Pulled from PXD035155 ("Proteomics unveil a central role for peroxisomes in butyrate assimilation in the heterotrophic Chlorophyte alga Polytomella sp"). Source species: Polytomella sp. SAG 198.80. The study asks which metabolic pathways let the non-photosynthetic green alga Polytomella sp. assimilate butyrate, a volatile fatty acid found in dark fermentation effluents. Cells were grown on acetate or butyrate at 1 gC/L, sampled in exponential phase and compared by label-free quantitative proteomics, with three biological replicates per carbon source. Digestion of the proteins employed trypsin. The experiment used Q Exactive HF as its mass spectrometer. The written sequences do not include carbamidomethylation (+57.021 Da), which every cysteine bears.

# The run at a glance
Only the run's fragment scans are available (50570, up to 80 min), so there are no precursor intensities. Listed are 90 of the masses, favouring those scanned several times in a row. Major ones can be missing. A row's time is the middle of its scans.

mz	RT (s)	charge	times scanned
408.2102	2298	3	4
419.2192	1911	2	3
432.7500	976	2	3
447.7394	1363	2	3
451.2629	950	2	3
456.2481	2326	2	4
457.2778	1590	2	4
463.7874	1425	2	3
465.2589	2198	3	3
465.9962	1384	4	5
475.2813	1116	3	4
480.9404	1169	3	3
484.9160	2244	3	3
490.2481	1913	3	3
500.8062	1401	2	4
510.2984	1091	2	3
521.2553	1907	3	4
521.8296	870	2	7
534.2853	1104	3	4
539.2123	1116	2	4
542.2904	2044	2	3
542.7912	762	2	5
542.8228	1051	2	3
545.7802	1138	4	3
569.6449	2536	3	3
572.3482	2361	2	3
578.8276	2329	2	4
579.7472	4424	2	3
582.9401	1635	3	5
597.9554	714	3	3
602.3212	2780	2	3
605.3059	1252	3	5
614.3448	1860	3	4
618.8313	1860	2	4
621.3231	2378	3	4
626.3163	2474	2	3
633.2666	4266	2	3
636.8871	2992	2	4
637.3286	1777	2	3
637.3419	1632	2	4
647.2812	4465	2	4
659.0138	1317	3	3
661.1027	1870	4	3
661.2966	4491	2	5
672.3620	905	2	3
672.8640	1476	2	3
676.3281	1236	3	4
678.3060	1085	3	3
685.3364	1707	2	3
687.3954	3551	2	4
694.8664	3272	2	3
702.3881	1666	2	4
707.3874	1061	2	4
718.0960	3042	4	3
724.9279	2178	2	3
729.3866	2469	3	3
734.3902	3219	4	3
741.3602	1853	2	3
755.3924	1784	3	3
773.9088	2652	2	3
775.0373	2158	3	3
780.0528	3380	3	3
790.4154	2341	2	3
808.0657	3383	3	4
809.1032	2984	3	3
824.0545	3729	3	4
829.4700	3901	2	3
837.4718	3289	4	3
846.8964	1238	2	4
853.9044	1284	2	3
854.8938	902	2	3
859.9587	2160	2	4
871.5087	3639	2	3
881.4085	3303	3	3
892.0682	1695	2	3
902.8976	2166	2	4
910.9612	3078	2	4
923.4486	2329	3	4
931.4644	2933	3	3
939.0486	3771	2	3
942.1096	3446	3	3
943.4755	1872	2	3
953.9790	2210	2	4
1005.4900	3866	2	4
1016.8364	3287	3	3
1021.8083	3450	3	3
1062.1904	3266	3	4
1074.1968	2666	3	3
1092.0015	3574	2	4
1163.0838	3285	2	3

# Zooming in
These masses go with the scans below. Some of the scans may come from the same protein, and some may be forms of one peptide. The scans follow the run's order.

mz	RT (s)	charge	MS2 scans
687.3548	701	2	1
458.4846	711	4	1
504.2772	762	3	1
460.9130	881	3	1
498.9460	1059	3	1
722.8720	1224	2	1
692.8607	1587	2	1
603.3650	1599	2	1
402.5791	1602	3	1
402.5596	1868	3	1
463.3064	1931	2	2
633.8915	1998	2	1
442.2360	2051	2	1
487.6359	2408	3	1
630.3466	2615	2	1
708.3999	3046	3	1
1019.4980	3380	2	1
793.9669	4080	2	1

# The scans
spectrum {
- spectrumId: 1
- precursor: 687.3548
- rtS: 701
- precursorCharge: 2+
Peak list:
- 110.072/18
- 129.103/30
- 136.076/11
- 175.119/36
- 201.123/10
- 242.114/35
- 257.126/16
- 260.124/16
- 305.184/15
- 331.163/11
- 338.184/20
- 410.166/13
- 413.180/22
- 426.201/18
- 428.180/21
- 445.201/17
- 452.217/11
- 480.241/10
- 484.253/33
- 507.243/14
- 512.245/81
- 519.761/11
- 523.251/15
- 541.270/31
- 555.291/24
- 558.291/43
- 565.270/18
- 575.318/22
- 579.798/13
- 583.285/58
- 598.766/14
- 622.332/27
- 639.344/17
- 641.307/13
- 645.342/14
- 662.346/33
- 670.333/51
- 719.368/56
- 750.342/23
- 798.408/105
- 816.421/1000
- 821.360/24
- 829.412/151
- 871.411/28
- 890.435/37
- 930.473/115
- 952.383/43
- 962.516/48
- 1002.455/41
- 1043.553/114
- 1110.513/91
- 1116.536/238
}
Peaks accounted for: 305.18 [y3 +ASK] | 575.32 [y7] | 662.35 [y8 +S] | 719.37 [y9 +G] | 816.42 [y10 +P] | 1043.55 [y12 +NL] | 260.12 [b3 +STA] | 331.16 [b4 +A] | 445.20 [b5 +N] | 558.29 [b6 +L] | 129.10 [y1-H2O] | 798.41 [y10-H2O] | 242.11 [b3-H2O] | 428.18 [b5-NH3] | 541.27 [b6-NH3] | 257.13 [AAN internal] | 413.18 [PGSGGG internal]
Suggested sequence: STAANLPGSGGGVASK (prob. 99%)
Source protein: Anaphase-promoting complex subunit 4 WD40 domain-containing protein (PPAR00522_LOCUS13987, A0A7S0V747, Polytomella parva)

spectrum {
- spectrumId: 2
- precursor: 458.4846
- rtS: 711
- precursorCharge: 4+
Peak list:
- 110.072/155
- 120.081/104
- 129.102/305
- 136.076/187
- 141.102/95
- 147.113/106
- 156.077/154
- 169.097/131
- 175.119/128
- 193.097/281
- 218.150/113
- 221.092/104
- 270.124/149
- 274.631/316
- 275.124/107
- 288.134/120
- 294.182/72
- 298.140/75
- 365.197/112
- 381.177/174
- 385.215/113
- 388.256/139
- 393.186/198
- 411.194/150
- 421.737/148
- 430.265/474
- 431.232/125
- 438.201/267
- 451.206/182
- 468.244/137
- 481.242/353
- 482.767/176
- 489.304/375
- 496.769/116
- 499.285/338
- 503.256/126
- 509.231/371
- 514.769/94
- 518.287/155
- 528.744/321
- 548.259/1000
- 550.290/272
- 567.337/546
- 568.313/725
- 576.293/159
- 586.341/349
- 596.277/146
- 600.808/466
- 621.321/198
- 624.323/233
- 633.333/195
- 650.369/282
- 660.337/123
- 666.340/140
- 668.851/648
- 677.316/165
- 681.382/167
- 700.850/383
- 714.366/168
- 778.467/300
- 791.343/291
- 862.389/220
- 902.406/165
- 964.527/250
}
Peaks accounted for: 175.12 [y1 +R] | 567.34 [y5] | 714.37 [y6 +M[+15.9949]] | 421.74 [y7++ +K] | 514.77 [y9++ +AD] | 550.29 [y10++ +A] | 600.81 [y11++ +T] | 700.85 [y13++ +AE] | 221.09 [b2 +GY] | 431.23 [b4 +IP] | 650.37 [y6-CH4SO] | 778.47 [y7-CH4SO] | 964.53 [y9-CH4SO] | 482.77 [y9-CH4SO++] | 518.29 [y10-CH4SO++] | 668.85 [y13-CH4SO++] | 193.10 [a2] | 298.14 [PAE internal] | 110.07 [immonium H] | 136.08 [immonium Y]
Suggested sequence: GYIPAETAADKM[+15.9949]HGVVR (prob. 99%)
Source protein: 1-deoxy-D-xylulose-5-phosphate synthase (PPAR00522_LOCUS18701, A0A7S0YPI9, Polytomella parva)

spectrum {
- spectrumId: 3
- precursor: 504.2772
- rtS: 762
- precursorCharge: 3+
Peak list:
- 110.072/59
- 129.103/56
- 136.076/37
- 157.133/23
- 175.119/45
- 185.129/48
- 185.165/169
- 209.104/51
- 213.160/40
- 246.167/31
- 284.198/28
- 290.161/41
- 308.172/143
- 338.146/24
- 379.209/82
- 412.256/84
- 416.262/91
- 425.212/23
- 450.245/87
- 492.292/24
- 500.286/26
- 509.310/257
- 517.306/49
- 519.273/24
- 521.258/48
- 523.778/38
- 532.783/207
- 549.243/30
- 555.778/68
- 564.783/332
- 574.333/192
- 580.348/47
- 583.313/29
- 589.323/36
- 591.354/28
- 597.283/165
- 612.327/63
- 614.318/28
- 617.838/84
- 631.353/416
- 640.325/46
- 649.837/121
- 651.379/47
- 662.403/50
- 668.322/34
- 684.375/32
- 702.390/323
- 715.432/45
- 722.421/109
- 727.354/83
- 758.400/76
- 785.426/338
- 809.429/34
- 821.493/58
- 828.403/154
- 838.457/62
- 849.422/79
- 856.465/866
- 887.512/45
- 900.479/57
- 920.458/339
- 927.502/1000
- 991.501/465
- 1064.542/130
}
Peaks accounted for: 175.12 [y1 +R] | 416.26 [y4 +GLA] | 517.31 [y5 +T] | 574.33 [y6 +G] | 631.35 [y7 +G] | 702.39 [y8 +A] | 849.42 [y9 +M[+15.9949]] | 425.21 [y9++] | 920.46 [y10 +A] | 991.50 [y11 +A] | 564.78 [y12++ +H] | 614.32 [y13++ +V] | 649.84 [y14++ +A] | 213.16 [b2 +VI] | 284.20 [b3 +A] | 662.40 [b7] | 809.43 [b8 +M[+15.9949]] | 500.29 [y5-NH3] | 684.38 [y8-H2O] | 785.43 [y9-CH4SO] | 856.47 [y10-CH4SO] | 927.50 [y11-CH4SO] | 532.78 [y12-CH4SO++] | 555.78 [y12-H2O++] | 617.84 [y14-CH4SO++] | 185.17 [a2] | 308.17 [AVH internal] | 379.21 [AVHA internal] | 110.07 [immonium H]
Suggested sequence: VIAVHAAM[+15.9949]AGGTGLAR (prob. 99%)
Source protein: 1-deoxy-D-xylulose-5-phosphate synthase (PPAR00522_LOCUS18701, A0A7S0YPI9, Polytomella parva)

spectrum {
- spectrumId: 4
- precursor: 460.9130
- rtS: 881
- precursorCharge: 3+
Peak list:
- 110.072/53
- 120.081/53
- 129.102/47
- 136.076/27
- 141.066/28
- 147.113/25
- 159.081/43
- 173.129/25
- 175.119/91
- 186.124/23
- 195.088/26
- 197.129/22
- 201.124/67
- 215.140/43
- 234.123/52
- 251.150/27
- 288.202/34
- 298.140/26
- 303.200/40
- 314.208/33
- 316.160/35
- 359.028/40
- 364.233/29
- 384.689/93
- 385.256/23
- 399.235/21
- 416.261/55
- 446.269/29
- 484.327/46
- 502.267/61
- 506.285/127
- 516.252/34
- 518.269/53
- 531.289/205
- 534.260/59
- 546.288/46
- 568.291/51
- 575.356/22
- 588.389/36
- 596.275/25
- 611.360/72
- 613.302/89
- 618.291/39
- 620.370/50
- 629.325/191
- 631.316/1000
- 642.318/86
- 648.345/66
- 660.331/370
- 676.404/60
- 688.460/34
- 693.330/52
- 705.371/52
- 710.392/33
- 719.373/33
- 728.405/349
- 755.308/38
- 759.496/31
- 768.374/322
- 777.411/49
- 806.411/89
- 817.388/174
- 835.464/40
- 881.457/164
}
Peaks accounted for: 175.12 [y1 +R] | 534.26 [y5] | 631.32 [y6 +P] | 316.16 [y6++] | 768.37 [y7 +H] | 384.69 [y7++] | 881.46 [y8 +L] | 516.25 [y5-H2O] | 613.30 [y6-H2O] | 314.21 [SLL internal] | 364.23 [LLH internal] | 110.07 [immonium H]
Suggested sequence: ADSLLLHPSNASR (prob. 90%)
Source protein: Stalled ribosome sensor GCN1-like N-terminal domain-containing protein (PPAR00522_LOCUS9794, A0A7S0YD09, Polytomella parva)

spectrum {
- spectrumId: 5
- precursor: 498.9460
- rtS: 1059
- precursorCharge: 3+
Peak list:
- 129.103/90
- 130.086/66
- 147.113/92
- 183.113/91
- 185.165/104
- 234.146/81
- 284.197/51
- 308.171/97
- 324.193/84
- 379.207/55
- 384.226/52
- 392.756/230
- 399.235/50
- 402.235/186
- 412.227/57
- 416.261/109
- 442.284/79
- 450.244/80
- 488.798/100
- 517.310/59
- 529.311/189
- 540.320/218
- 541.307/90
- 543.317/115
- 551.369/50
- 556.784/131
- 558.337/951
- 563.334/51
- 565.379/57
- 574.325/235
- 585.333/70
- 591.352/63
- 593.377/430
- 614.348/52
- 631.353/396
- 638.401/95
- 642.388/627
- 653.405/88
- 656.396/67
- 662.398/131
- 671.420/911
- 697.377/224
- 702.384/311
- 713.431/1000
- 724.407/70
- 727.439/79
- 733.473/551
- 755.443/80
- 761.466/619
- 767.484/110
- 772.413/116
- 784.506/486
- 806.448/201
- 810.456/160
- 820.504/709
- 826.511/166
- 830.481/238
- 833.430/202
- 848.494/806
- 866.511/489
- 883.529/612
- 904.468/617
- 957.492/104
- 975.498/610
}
Against scan 3, the neutral mass is about 15.99 Da lighter. Recurring here: scan 3's b3, b7, y4, y5, y6, y7 and y8. Shifted by that mass, divided by the ion's charge: scan 3's y9 to 833.43, y10 to 904.47, y11 to 975.50, y12++ to 556.78.
Peaks accounted for: 416.26 [y4] | 517.31 [y5 +T] | 574.33 [y6 +G] | 631.35 [y7 +G] | 702.38 [y8 +A] | 833.43 [y9 +M] | 904.47 [y10 +A] | 975.50 [y11 +A] | 556.78 [y12++ +H] | 284.20 [b3 +VIA] | 591.35 [b6 +VHA] | 662.40 [b7 +A] | 399.24 [y4-NH3] | 957.49 [y11-H2O] | 185.17 [a2] | 308.17 [AVH internal] | 379.21 [AVHA internal]
Suggested sequence: VIAVHAAMAGGTGLAR (prob. 99%)
Source protein: 1-deoxy-D-xylulose-5-phosphate synthase (PPAR00522_LOCUS18701, A0A7S0YPI9, Polytomella parva)

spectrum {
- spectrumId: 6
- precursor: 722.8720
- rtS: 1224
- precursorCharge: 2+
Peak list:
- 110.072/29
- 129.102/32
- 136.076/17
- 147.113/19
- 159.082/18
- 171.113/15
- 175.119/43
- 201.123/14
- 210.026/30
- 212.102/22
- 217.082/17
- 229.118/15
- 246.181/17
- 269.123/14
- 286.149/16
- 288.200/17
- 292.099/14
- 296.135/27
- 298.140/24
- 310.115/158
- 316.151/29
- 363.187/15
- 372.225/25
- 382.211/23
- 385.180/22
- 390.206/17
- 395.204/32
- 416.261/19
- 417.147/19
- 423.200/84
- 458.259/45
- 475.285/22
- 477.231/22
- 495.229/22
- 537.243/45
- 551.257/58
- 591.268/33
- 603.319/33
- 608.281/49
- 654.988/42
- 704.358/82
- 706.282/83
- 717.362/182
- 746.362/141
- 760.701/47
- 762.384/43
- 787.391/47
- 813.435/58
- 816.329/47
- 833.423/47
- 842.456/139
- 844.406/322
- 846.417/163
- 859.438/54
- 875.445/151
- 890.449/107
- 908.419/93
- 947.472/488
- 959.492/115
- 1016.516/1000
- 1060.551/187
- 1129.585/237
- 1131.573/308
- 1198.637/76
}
Peaks accounted for: 175.12 [y1 +R] | 762.38 [y7] | 833.42 [y8 +A] | 890.45 [y9 +G] | 947.47 [y10 +G] | 1060.55 [y11 +L] | 1131.57 [y12 +A] | 385.18 [b6] | 296.14 [b5-H2O]
Suggested sequence: GGAGAALGGAATNVMAR (prob. 90%)
Source protein: Bystin (PPAR00522_LOCUS11729, A0A7S0YKP1, Polytomella parva)

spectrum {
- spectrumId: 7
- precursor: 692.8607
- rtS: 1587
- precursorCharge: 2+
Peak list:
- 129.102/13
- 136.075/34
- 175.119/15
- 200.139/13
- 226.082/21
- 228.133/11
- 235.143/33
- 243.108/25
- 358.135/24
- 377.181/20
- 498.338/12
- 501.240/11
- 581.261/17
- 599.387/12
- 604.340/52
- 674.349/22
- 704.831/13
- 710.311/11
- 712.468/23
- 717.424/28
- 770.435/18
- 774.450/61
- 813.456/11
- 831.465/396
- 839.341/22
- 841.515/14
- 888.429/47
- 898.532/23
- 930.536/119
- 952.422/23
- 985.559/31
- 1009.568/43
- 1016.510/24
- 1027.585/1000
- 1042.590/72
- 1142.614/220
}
Peaks accounted for: 175.12 [y1 +R] | 604.34 [y6] | 717.42 [y7 +L] | 774.45 [y8 +G] | 831.47 [y9 +G] | 930.54 [y10 +V] | 1027.59 [y11 +P] | 1142.61 [y12 +D] | 243.11 [b2 +NQ] | 358.14 [b3 +D] | 813.46 [y9-H2O] | 1009.57 [y11-H2O] | 226.08 [b2-NH3] | 228.13 [GGL internal]
Suggested sequence: NQDPVGGLSSALAR (prob. 99%)
Source protein: 1-deoxy-D-xylulose-5-phosphate synthase (PPAR00522_LOCUS18701, A0A7S0YPI9, Polytomella parva)
Likely interfering peptide: YVNLIYNDKLEESAM[+15.9949]EK (3+, m/z 692.34): 377.18 [b3] | 581.26 [y5] | 839.34 [y7] | 952.42 [y8]

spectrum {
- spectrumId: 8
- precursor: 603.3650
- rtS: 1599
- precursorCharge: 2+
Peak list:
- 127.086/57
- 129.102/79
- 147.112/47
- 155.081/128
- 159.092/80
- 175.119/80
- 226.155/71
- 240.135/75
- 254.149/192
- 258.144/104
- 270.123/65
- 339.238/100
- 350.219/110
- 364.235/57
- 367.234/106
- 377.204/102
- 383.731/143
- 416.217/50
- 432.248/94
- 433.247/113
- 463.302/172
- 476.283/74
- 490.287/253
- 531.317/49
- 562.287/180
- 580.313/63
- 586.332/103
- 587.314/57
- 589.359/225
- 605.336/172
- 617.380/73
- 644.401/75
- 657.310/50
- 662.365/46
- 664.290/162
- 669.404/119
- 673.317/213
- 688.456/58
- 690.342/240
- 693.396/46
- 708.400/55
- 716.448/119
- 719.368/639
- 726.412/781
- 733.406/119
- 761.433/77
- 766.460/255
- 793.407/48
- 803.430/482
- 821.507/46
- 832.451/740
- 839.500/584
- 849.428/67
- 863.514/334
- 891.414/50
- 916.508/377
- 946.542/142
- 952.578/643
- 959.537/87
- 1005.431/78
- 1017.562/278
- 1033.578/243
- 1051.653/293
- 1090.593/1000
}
Peaks accounted for: 147.11 [y1 +K] | 377.20 [y3 +TE] | 490.29 [y4 +L] | 589.36 [y5 +V] | 726.41 [y6 +H] | 839.50 [y7 +I] | 952.58 [y8 +L] | 1051.65 [y9 +V] | 155.08 [b2 +GP] | 254.15 [b3 +V] | 367.23 [b4 +L] | 617.38 [b6 +IH] | 716.45 [b7 +V] | 129.10 [y1-H2O] | 258.14 [y2-H2O] | 708.40 [y6-H2O] | 127.09 [a2] | 226.16 [a3] | 339.24 [a4] | 350.22 [IHV internal] | 364.24 [LIH internal] | 463.30 [VLIH internal]
Suggested sequence: GPVLIHVLTEK (prob. 99%)
Source protein: 1-deoxy-D-xylulose-5-phosphate synthase (PPAR00522_LOCUS18701, A0A7S0YPI9, Polytomella parva)

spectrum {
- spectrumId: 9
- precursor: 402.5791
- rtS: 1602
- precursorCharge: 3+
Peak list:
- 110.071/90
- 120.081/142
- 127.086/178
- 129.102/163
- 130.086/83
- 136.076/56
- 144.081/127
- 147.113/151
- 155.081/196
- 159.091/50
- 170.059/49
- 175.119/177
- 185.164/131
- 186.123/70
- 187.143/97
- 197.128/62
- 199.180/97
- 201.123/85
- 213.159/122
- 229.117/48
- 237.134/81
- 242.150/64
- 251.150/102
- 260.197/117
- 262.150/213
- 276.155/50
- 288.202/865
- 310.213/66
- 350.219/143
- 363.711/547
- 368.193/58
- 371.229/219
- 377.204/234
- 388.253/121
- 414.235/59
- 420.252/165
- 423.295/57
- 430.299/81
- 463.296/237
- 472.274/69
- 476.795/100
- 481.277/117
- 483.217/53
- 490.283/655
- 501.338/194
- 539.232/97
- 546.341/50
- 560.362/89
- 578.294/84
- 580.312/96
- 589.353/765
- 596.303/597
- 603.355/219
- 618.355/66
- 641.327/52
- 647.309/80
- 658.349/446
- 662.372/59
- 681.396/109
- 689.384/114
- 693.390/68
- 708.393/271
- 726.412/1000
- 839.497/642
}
Same neutral mass as scan 8, in a different charge state and at about the same time. Recurring here: scan 8's b2, y1, y3, y4, y5, y6 and y7.
Peaks accounted for: 147.11 [y1 +K] | 276.16 [y2 +E] | 377.20 [y3 +T] | 490.28 [y4 +L] | 589.35 [y5 +V] | 726.41 [y6 +H] | 363.71 [y6++] | 839.50 [y7 +I] | 420.25 [y7++] | 476.80 [y8++ +L] | 155.08 [b2 +GP] | 129.10 [y1-H2O] | 130.09 [y1-NH3] | 472.27 [y4-H2O] | 237.13 [y4-NH3++] | 127.09 [a2] | 185.16 [VL-CO internal] | 197.13 [PV internal] | 213.16 [VL internal] | 251.15 [IH internal] | 310.21 [PVL internal] | 350.22 [IHV internal] | 423.30 [PVLI internal] | 110.07 [immonium H]
Suggested sequence: GPVLIHVLTEK (prob. 99%)
Source protein: 1-deoxy-D-xylulose-5-phosphate synthase (PPAR00522_LOCUS18701, A0A7S0YPI9, Polytomella parva)

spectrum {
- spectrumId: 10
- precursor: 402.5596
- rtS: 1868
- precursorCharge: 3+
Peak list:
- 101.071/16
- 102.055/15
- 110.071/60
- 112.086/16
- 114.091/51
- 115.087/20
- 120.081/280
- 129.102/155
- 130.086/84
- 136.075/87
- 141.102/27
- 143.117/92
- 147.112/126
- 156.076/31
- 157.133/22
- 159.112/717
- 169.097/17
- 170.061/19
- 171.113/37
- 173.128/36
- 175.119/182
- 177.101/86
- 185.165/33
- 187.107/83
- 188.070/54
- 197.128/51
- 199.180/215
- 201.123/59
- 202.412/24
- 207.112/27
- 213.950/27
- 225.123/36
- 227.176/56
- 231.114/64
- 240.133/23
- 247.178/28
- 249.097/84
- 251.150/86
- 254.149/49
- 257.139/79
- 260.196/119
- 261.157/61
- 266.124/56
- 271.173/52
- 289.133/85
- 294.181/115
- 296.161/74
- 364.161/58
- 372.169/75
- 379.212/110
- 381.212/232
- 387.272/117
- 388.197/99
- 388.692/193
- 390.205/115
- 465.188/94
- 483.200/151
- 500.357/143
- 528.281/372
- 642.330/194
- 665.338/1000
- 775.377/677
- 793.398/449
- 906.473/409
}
Peaks accounted for: 147.11 [y1 +K] | 294.18 [y2 +F] | 381.21 [y3 +S] | 528.28 [y4 +F] | 665.34 [y5 +H] | 793.40 [y6 +Q] | 906.47 [y7 +L] | 187.11 [b2 +SV] | 129.10 [y1-H2O] | 130.09 [y1-NH3] | 388.20 [y6-H2O++] | 388.69 [y6-NH3++] | 169.10 [b2-H2O] | 159.11 [a2] | 199.18 [LL-CO internal] | 227.18 [LL internal] | 266.12 [QH internal] | 101.07 [immonium Q] | 110.07 [immonium H] | 120.08 [immonium F]
Suggested sequence: SVLLQHFSFK (prob. 99%)
Source protein: Anaphase-promoting complex subunit 4 WD40 domain-containing protein (PPAR00522_LOCUS13987, A0A7S0V747, Polytomella parva)

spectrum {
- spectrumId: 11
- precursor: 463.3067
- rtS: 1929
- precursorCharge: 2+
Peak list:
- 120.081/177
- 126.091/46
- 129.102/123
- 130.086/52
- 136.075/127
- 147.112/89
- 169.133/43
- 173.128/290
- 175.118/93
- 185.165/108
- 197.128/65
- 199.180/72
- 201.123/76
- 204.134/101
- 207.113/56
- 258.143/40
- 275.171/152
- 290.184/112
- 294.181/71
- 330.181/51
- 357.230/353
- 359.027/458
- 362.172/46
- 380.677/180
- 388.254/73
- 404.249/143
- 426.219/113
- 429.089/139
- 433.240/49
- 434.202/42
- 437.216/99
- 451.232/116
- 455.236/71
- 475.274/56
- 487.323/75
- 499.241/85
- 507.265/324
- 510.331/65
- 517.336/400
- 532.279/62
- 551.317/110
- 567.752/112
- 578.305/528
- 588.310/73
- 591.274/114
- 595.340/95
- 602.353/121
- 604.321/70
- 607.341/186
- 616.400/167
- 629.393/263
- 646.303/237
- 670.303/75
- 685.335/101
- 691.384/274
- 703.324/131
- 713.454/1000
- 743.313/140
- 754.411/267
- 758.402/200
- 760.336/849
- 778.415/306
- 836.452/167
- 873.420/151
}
Peaks accounted for: -
Suggested sequence: no reliable match

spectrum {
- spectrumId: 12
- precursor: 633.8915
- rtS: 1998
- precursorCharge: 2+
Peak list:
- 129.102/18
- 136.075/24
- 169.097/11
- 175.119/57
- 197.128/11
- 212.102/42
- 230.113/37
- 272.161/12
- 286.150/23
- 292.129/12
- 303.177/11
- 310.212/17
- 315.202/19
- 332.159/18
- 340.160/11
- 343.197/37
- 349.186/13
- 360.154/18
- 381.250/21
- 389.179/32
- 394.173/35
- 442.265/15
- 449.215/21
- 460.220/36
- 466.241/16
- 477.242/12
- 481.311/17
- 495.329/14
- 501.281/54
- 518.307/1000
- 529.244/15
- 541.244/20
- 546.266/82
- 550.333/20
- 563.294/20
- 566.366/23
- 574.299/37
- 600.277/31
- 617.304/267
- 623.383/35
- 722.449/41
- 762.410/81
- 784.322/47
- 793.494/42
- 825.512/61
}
Peaks accounted for: 825.51 [y9] | 230.11 [b3 +ASA] | 343.20 [b4 +L] | 442.27 [b5 +V] | 212.10 [b3-H2O] | 315.20 [a4]
Suggested sequence: ASALVGKPVIAGAL (prob. 40%) / anything else (prob. 60%)
Source protein: 1-deoxy-D-xylulose-5-phosphate synthase (PPAR00522_LOCUS18701, A0A7S0YPI9, Polytomella parva), if the peptide is right

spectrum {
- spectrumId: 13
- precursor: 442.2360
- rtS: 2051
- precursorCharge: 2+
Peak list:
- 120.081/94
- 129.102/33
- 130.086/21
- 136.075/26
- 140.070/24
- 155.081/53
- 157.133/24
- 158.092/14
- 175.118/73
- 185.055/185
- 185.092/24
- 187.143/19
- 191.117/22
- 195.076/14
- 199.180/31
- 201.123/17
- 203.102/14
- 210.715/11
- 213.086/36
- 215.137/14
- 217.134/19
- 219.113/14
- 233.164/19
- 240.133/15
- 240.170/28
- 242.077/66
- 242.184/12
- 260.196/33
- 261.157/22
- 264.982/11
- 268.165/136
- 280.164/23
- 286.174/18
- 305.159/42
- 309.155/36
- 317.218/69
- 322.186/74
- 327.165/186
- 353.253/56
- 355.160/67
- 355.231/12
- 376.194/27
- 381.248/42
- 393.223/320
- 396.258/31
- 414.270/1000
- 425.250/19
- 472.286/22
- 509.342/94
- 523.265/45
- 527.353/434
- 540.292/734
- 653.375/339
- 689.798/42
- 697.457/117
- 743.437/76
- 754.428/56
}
Peaks accounted for: 175.12 [y1 +R] | 322.19 [y2 +F] | 393.22 [y3 +A] | 540.29 [y4 +F] | 653.38 [y5 +L] | 754.43 [y6 +T] | 158.09 [y1-NH3] | 305.16 [y2-NH3] | 376.19 [y3-NH3] | 523.27 [y4-NH3] | 213.09 [b2-H2O] | 203.10 [a2] | 120.08 [immonium F]
Suggested sequence: ETLFAFR (prob. 99%)
Source protein: Stalled ribosome sensor GCN1-like N-terminal domain-containing protein (PPAR00522_LOCUS9794, A0A7S0YD09, Polytomella parva)

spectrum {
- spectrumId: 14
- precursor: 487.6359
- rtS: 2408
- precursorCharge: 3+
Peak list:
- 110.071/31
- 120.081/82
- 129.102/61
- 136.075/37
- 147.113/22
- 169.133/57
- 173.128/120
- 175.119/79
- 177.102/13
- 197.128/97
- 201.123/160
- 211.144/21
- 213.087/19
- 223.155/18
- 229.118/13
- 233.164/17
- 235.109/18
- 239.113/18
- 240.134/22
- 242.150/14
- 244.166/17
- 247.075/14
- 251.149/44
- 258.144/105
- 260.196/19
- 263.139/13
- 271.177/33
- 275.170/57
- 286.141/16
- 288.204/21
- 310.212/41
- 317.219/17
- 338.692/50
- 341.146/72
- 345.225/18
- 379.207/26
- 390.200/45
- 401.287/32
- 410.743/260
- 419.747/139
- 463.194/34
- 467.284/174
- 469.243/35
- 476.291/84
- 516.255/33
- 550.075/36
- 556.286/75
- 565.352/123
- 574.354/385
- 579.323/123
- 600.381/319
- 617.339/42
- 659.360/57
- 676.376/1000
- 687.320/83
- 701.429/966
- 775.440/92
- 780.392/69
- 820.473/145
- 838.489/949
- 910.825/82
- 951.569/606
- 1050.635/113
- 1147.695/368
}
Peaks accounted for: 175.12 [y1 +R] | 288.20 [y2 +L] | 401.29 [y3 +L] | 600.38 [y6 +GAA] | 701.43 [y7 +T] | 838.49 [y8 +H] | 419.75 [y8++] | 951.57 [y9 +L] | 476.29 [y9++] | 1050.64 [y10 +V] | 1147.70 [y11 +P] | 574.35 [y11++] | 201.12 [b2 +IS] | 271.18 [y2-NH3] | 820.47 [y8-H2O] | 410.74 [y8-H2O++] | 467.28 [y9-H2O++] | 173.13 [a2] | 169.13 [PV-CO internal] | 197.13 [PV internal] | 211.14 [IP internal] | 223.16 [LH-CO internal] | 239.11 [HT internal] | 251.15 [LH internal] | 310.21 [IPV internal] | 110.07 [immonium H]
Suggested sequence: ISIPVLHTGAALLR (prob. 99%)
Source protein: Bystin (PPAR00522_LOCUS11729, A0A7S0YKP1, Polytomella parva)
Likely interfering peptide: SLVPSIFGR (2+, m/z 488.28): 379.21 [y3] | 579.32 [y5] | 676.38 [y6] | 775.44 [y7]

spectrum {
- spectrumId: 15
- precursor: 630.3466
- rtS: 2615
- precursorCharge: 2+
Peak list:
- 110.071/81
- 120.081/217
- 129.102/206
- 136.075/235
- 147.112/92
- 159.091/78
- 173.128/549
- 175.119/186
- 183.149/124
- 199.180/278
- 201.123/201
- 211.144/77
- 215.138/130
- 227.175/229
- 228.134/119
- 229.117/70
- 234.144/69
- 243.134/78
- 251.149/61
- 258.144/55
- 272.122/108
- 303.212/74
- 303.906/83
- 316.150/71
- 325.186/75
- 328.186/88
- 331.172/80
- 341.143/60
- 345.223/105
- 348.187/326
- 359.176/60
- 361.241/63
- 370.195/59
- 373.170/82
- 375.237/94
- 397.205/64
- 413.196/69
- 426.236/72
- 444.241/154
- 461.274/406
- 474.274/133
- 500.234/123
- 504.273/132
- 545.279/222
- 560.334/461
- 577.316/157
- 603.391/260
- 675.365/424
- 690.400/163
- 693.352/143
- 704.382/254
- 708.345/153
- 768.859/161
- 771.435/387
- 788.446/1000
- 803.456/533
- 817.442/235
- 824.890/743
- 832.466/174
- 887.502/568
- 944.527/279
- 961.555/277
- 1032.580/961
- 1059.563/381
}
Peaks accounted for: 147.11 [y1 +K] | 234.14 [y2 +S] | 348.19 [y3 +N] | 461.27 [y4 +L] | 560.33 [y5 +V] | 675.37 [y6 +D] | 788.45 [y7 +L] | 1059.56 [y10 +DGV] | 201.12 [b2 +SL] | 316.15 [b3 +D] | 373.17 [b4 +G] | 129.10 [y1-H2O] | 444.24 [y4-NH3] | 173.13 [a2] | 272.12 [DGV internal] | 328.19 [VLD internal]
Suggested sequence: SLDGVLDVLNSK (prob. 99%)
Source protein: Anaphase-promoting complex subunit 4 WD40 domain-containing protein (PPAR00522_LOCUS13987, A0A7S0V747, Polytomella parva)
Likely interfering peptide: LLAASLLDTTIK (2+, m/z 629.88): 227.18 [b2] | 361.24 [y3] | 577.32 [y5] | 690.40 [y6] | 961.56 [y9]

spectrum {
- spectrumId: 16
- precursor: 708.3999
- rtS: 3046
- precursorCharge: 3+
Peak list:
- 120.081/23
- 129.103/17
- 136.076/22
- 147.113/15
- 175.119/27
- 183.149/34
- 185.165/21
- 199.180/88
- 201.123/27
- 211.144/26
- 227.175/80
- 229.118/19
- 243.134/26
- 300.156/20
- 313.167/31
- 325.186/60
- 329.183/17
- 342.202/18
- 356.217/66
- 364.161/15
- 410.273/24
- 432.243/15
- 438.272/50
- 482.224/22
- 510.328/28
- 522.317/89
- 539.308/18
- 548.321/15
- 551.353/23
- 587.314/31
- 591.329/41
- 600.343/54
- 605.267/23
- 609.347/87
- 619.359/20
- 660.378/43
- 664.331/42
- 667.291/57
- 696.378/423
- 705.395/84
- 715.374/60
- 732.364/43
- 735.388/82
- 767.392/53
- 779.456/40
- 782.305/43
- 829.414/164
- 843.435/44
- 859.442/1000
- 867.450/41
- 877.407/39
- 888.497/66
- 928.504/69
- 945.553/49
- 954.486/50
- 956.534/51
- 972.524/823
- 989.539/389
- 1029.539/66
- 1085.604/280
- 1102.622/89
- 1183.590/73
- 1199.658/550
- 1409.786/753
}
Peaks accounted for: 175.12 [y1 +R] | 522.32 [y4 +PHL] | 609.35 [y5 +S] | 696.38 [y6 +S] | 859.44 [y7 +Y] | 972.52 [y8 +L] | 1085.60 [y9 +L] | 1199.66 [y10 +N] | 1409.79 [y12 +PL] | 705.40 [y12++] | 227.18 [b2 +LL] | 356.22 [b3 +E] | 591.33 [y5-H2O] | 199.18 [a2] | 183.15 [PL-CO internal] | 201.12 [EV-CO internal] | 211.14 [PL internal] | 229.12 [EV internal] | 243.13 [LE internal] | 300.16 [EVA internal] | 325.19 [PLN internal] | 342.20 [LEV internal] | 438.27 [PLNL internal] | 551.35 [PLNLL internal] | 136.08 [immonium Y]
Suggested sequence: LLEVASTPLNLLYSSPHLR (prob. 99%)
Source protein: Stalled ribosome sensor GCN1-like N-terminal domain-containing protein (PPAR00522_LOCUS9794, A0A7S0YD09, Polytomella parva)

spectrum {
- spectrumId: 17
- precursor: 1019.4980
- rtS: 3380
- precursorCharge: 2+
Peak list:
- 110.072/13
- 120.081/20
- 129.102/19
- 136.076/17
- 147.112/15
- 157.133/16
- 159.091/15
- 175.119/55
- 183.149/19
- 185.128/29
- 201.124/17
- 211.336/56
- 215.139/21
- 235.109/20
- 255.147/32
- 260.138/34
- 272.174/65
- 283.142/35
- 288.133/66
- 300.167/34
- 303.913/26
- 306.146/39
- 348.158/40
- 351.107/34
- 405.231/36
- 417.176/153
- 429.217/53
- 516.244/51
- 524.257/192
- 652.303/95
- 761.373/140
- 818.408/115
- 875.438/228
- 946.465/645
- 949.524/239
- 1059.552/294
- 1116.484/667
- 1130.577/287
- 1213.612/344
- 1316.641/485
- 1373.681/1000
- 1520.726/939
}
Peaks accounted for: 175.12 [y1 +R] | 405.23 [y3 +VM] | 818.41 [y8] | 875.44 [y9 +G] | 946.47 [y10 +A] | 1059.55 [y11 +L] | 1130.58 [y12 +A] | 1316.64 [y14 +GE] | 1373.68 [y15 +G] | 1520.73 [y16 +F] | 288.13 [b2 +TW] | 417.18 [b3 +E] | 516.24 [b4 +V] | 260.14 [a2] | 157.13 [AL-CO internal] | 185.13 [AL internal] | 120.08 [immonium F] | 159.09 [immonium W]
Suggested sequence: TWEVFGGEALAGGGLADVMR selected as M+2 (prob. 99%)
Source protein: Anaphase-promoting complex subunit 4 WD40 domain-containing protein (PPAR00522_LOCUS13987, A0A7S0V747, Polytomella parva)

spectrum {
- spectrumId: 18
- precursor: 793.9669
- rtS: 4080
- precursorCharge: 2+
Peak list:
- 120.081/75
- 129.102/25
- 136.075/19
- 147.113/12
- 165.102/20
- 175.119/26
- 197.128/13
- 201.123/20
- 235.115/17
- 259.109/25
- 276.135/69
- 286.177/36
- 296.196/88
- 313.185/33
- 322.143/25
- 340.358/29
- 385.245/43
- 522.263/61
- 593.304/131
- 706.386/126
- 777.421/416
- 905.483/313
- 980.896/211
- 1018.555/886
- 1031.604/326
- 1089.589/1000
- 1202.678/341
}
Peaks accounted for: 175.12 [y1 +R] | 522.26 [y4 +EAF] | 593.30 [y5 +A] | 706.39 [y6 +L] | 777.42 [y7 +A] | 905.48 [y8 +Q] | 1018.56 [y9 +L] | 1089.59 [y10 +A] | 1202.68 [y11 +L] | 201.12 [b2 +VT] | 385.25 [b4 +LA] | 296.20 [b3-H2O] | 286.18 [TLA internal] | 313.19 [ALQ internal] | 120.08 [immonium F]
Suggested sequence: VTLALALQALAEAFR (prob. 99%)
Source protein: Stalled ribosome sensor GCN1-like N-terminal domain-containing protein (PPAR00522_LOCUS9794, A0A7S0YD09, Polytomella parva)

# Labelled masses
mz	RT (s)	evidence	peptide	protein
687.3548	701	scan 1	STAANLPGSGGGVASK	Anaphase-promoting complex subunit 4 WD40 domain-containing protein (A0A7S0V747)
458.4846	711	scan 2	GYIPAETAADKM[+15.9949]HGVVR	1-deoxy-D-xylulose-5-phosphate synthase (A0A7S0YPI9)
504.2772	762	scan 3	VIAVHAAM[+15.9949]AGGTGLAR	1-deoxy-D-xylulose-5-phosphate synthase (A0A7S0YPI9)
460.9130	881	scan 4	ADSLLLHPSNASR	Stalled ribosome sensor GCN1-like N-terminal domain-containing protein (A0A7S0YD09)
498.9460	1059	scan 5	VIAVHAAMAGGTGLAR	1-deoxy-D-xylulose-5-phosphate synthase (A0A7S0YPI9)
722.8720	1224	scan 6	GGAGAALGGAATNVMAR	Bystin (A0A7S0YKP1)
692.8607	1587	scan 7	NQDPVGGLSSALAR	1-deoxy-D-xylulose-5-phosphate synthase (A0A7S0YPI9)
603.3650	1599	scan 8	GPVLIHVLTEK	1-deoxy-D-xylulose-5-phosphate synthase (A0A7S0YPI9)
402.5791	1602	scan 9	GPVLIHVLTEK	1-deoxy-D-xylulose-5-phosphate synthase (A0A7S0YPI9)
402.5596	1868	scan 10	SVLLQHFSFK	Anaphase-promoting complex subunit 4 WD40 domain-containing protein (A0A7S0V747)
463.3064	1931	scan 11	unassigned	-
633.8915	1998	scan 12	ASALVGKPVIAGAL (only a guess)	1-deoxy-D-xylulose-5-phosphate synthase (A0A7S0YPI9), if the peptide is right
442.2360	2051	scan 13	ETLFAFR	Stalled ribosome sensor GCN1-like N-terminal domain-containing protein (A0A7S0YD09)
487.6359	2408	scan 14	ISIPVLHTGAALLR	Bystin (A0A7S0YKP1)
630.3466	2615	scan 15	SLDGVLDVLNSK	Anaphase-promoting complex subunit 4 WD40 domain-containing protein (A0A7S0V747)
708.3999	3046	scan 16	LLEVASTPLNLLYSSPHLR	Stalled ribosome sensor GCN1-like N-terminal domain-containing protein (A0A7S0YD09)
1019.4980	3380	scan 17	TWEVFGGEALAGGGLADVMR selected as M+2	Anaphase-promoting complex subunit 4 WD40 domain-containing protein (A0A7S0V747)
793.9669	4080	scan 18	VTLALALQALAEAFR	Stalled ribosome sensor GCN1-like N-terminal domain-containing protein (A0A7S0YD09)

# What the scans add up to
- Scans 1, 10, 15 and 17: 4 peptides of Anaphase-promoting complex subunit 4 WD40 domain-containing protein (PPAR00522_LOCUS13987, A0A7S0V747, Polytomella parva). These scans cover residues 83-92, 589-608, 719-730 and 763-778 of its 881 residues.
- Scans 2, 3, 5, 7, 8 and 9: 4 peptides of 1-deoxy-D-xylulose-5-phosphate synthase (PPAR00522_LOCUS18701, A0A7S0YPI9, Polytomella parva). These scans cover residues 313-326, 407-417, 420-436 and 472-487 of its 777 residues. Scan 12 may belong here too.
- Scans 4, 13, 16 and 18: 4 peptides of Stalled ribosome sensor GCN1-like N-terminal domain-containing protein (PPAR00522_LOCUS9794, A0A7S0YD09, Polytomella parva). These scans cover residues 124-142, 253-259, 384-398 and 548-560 of its 693 residues.
- Scans 6 and 14: 2 peptides of Bystin (PPAR00522_LOCUS11729, A0A7S0YKP1, Polytomella parva). These scans cover residues 365-378 and 485-501 of its 508 residues.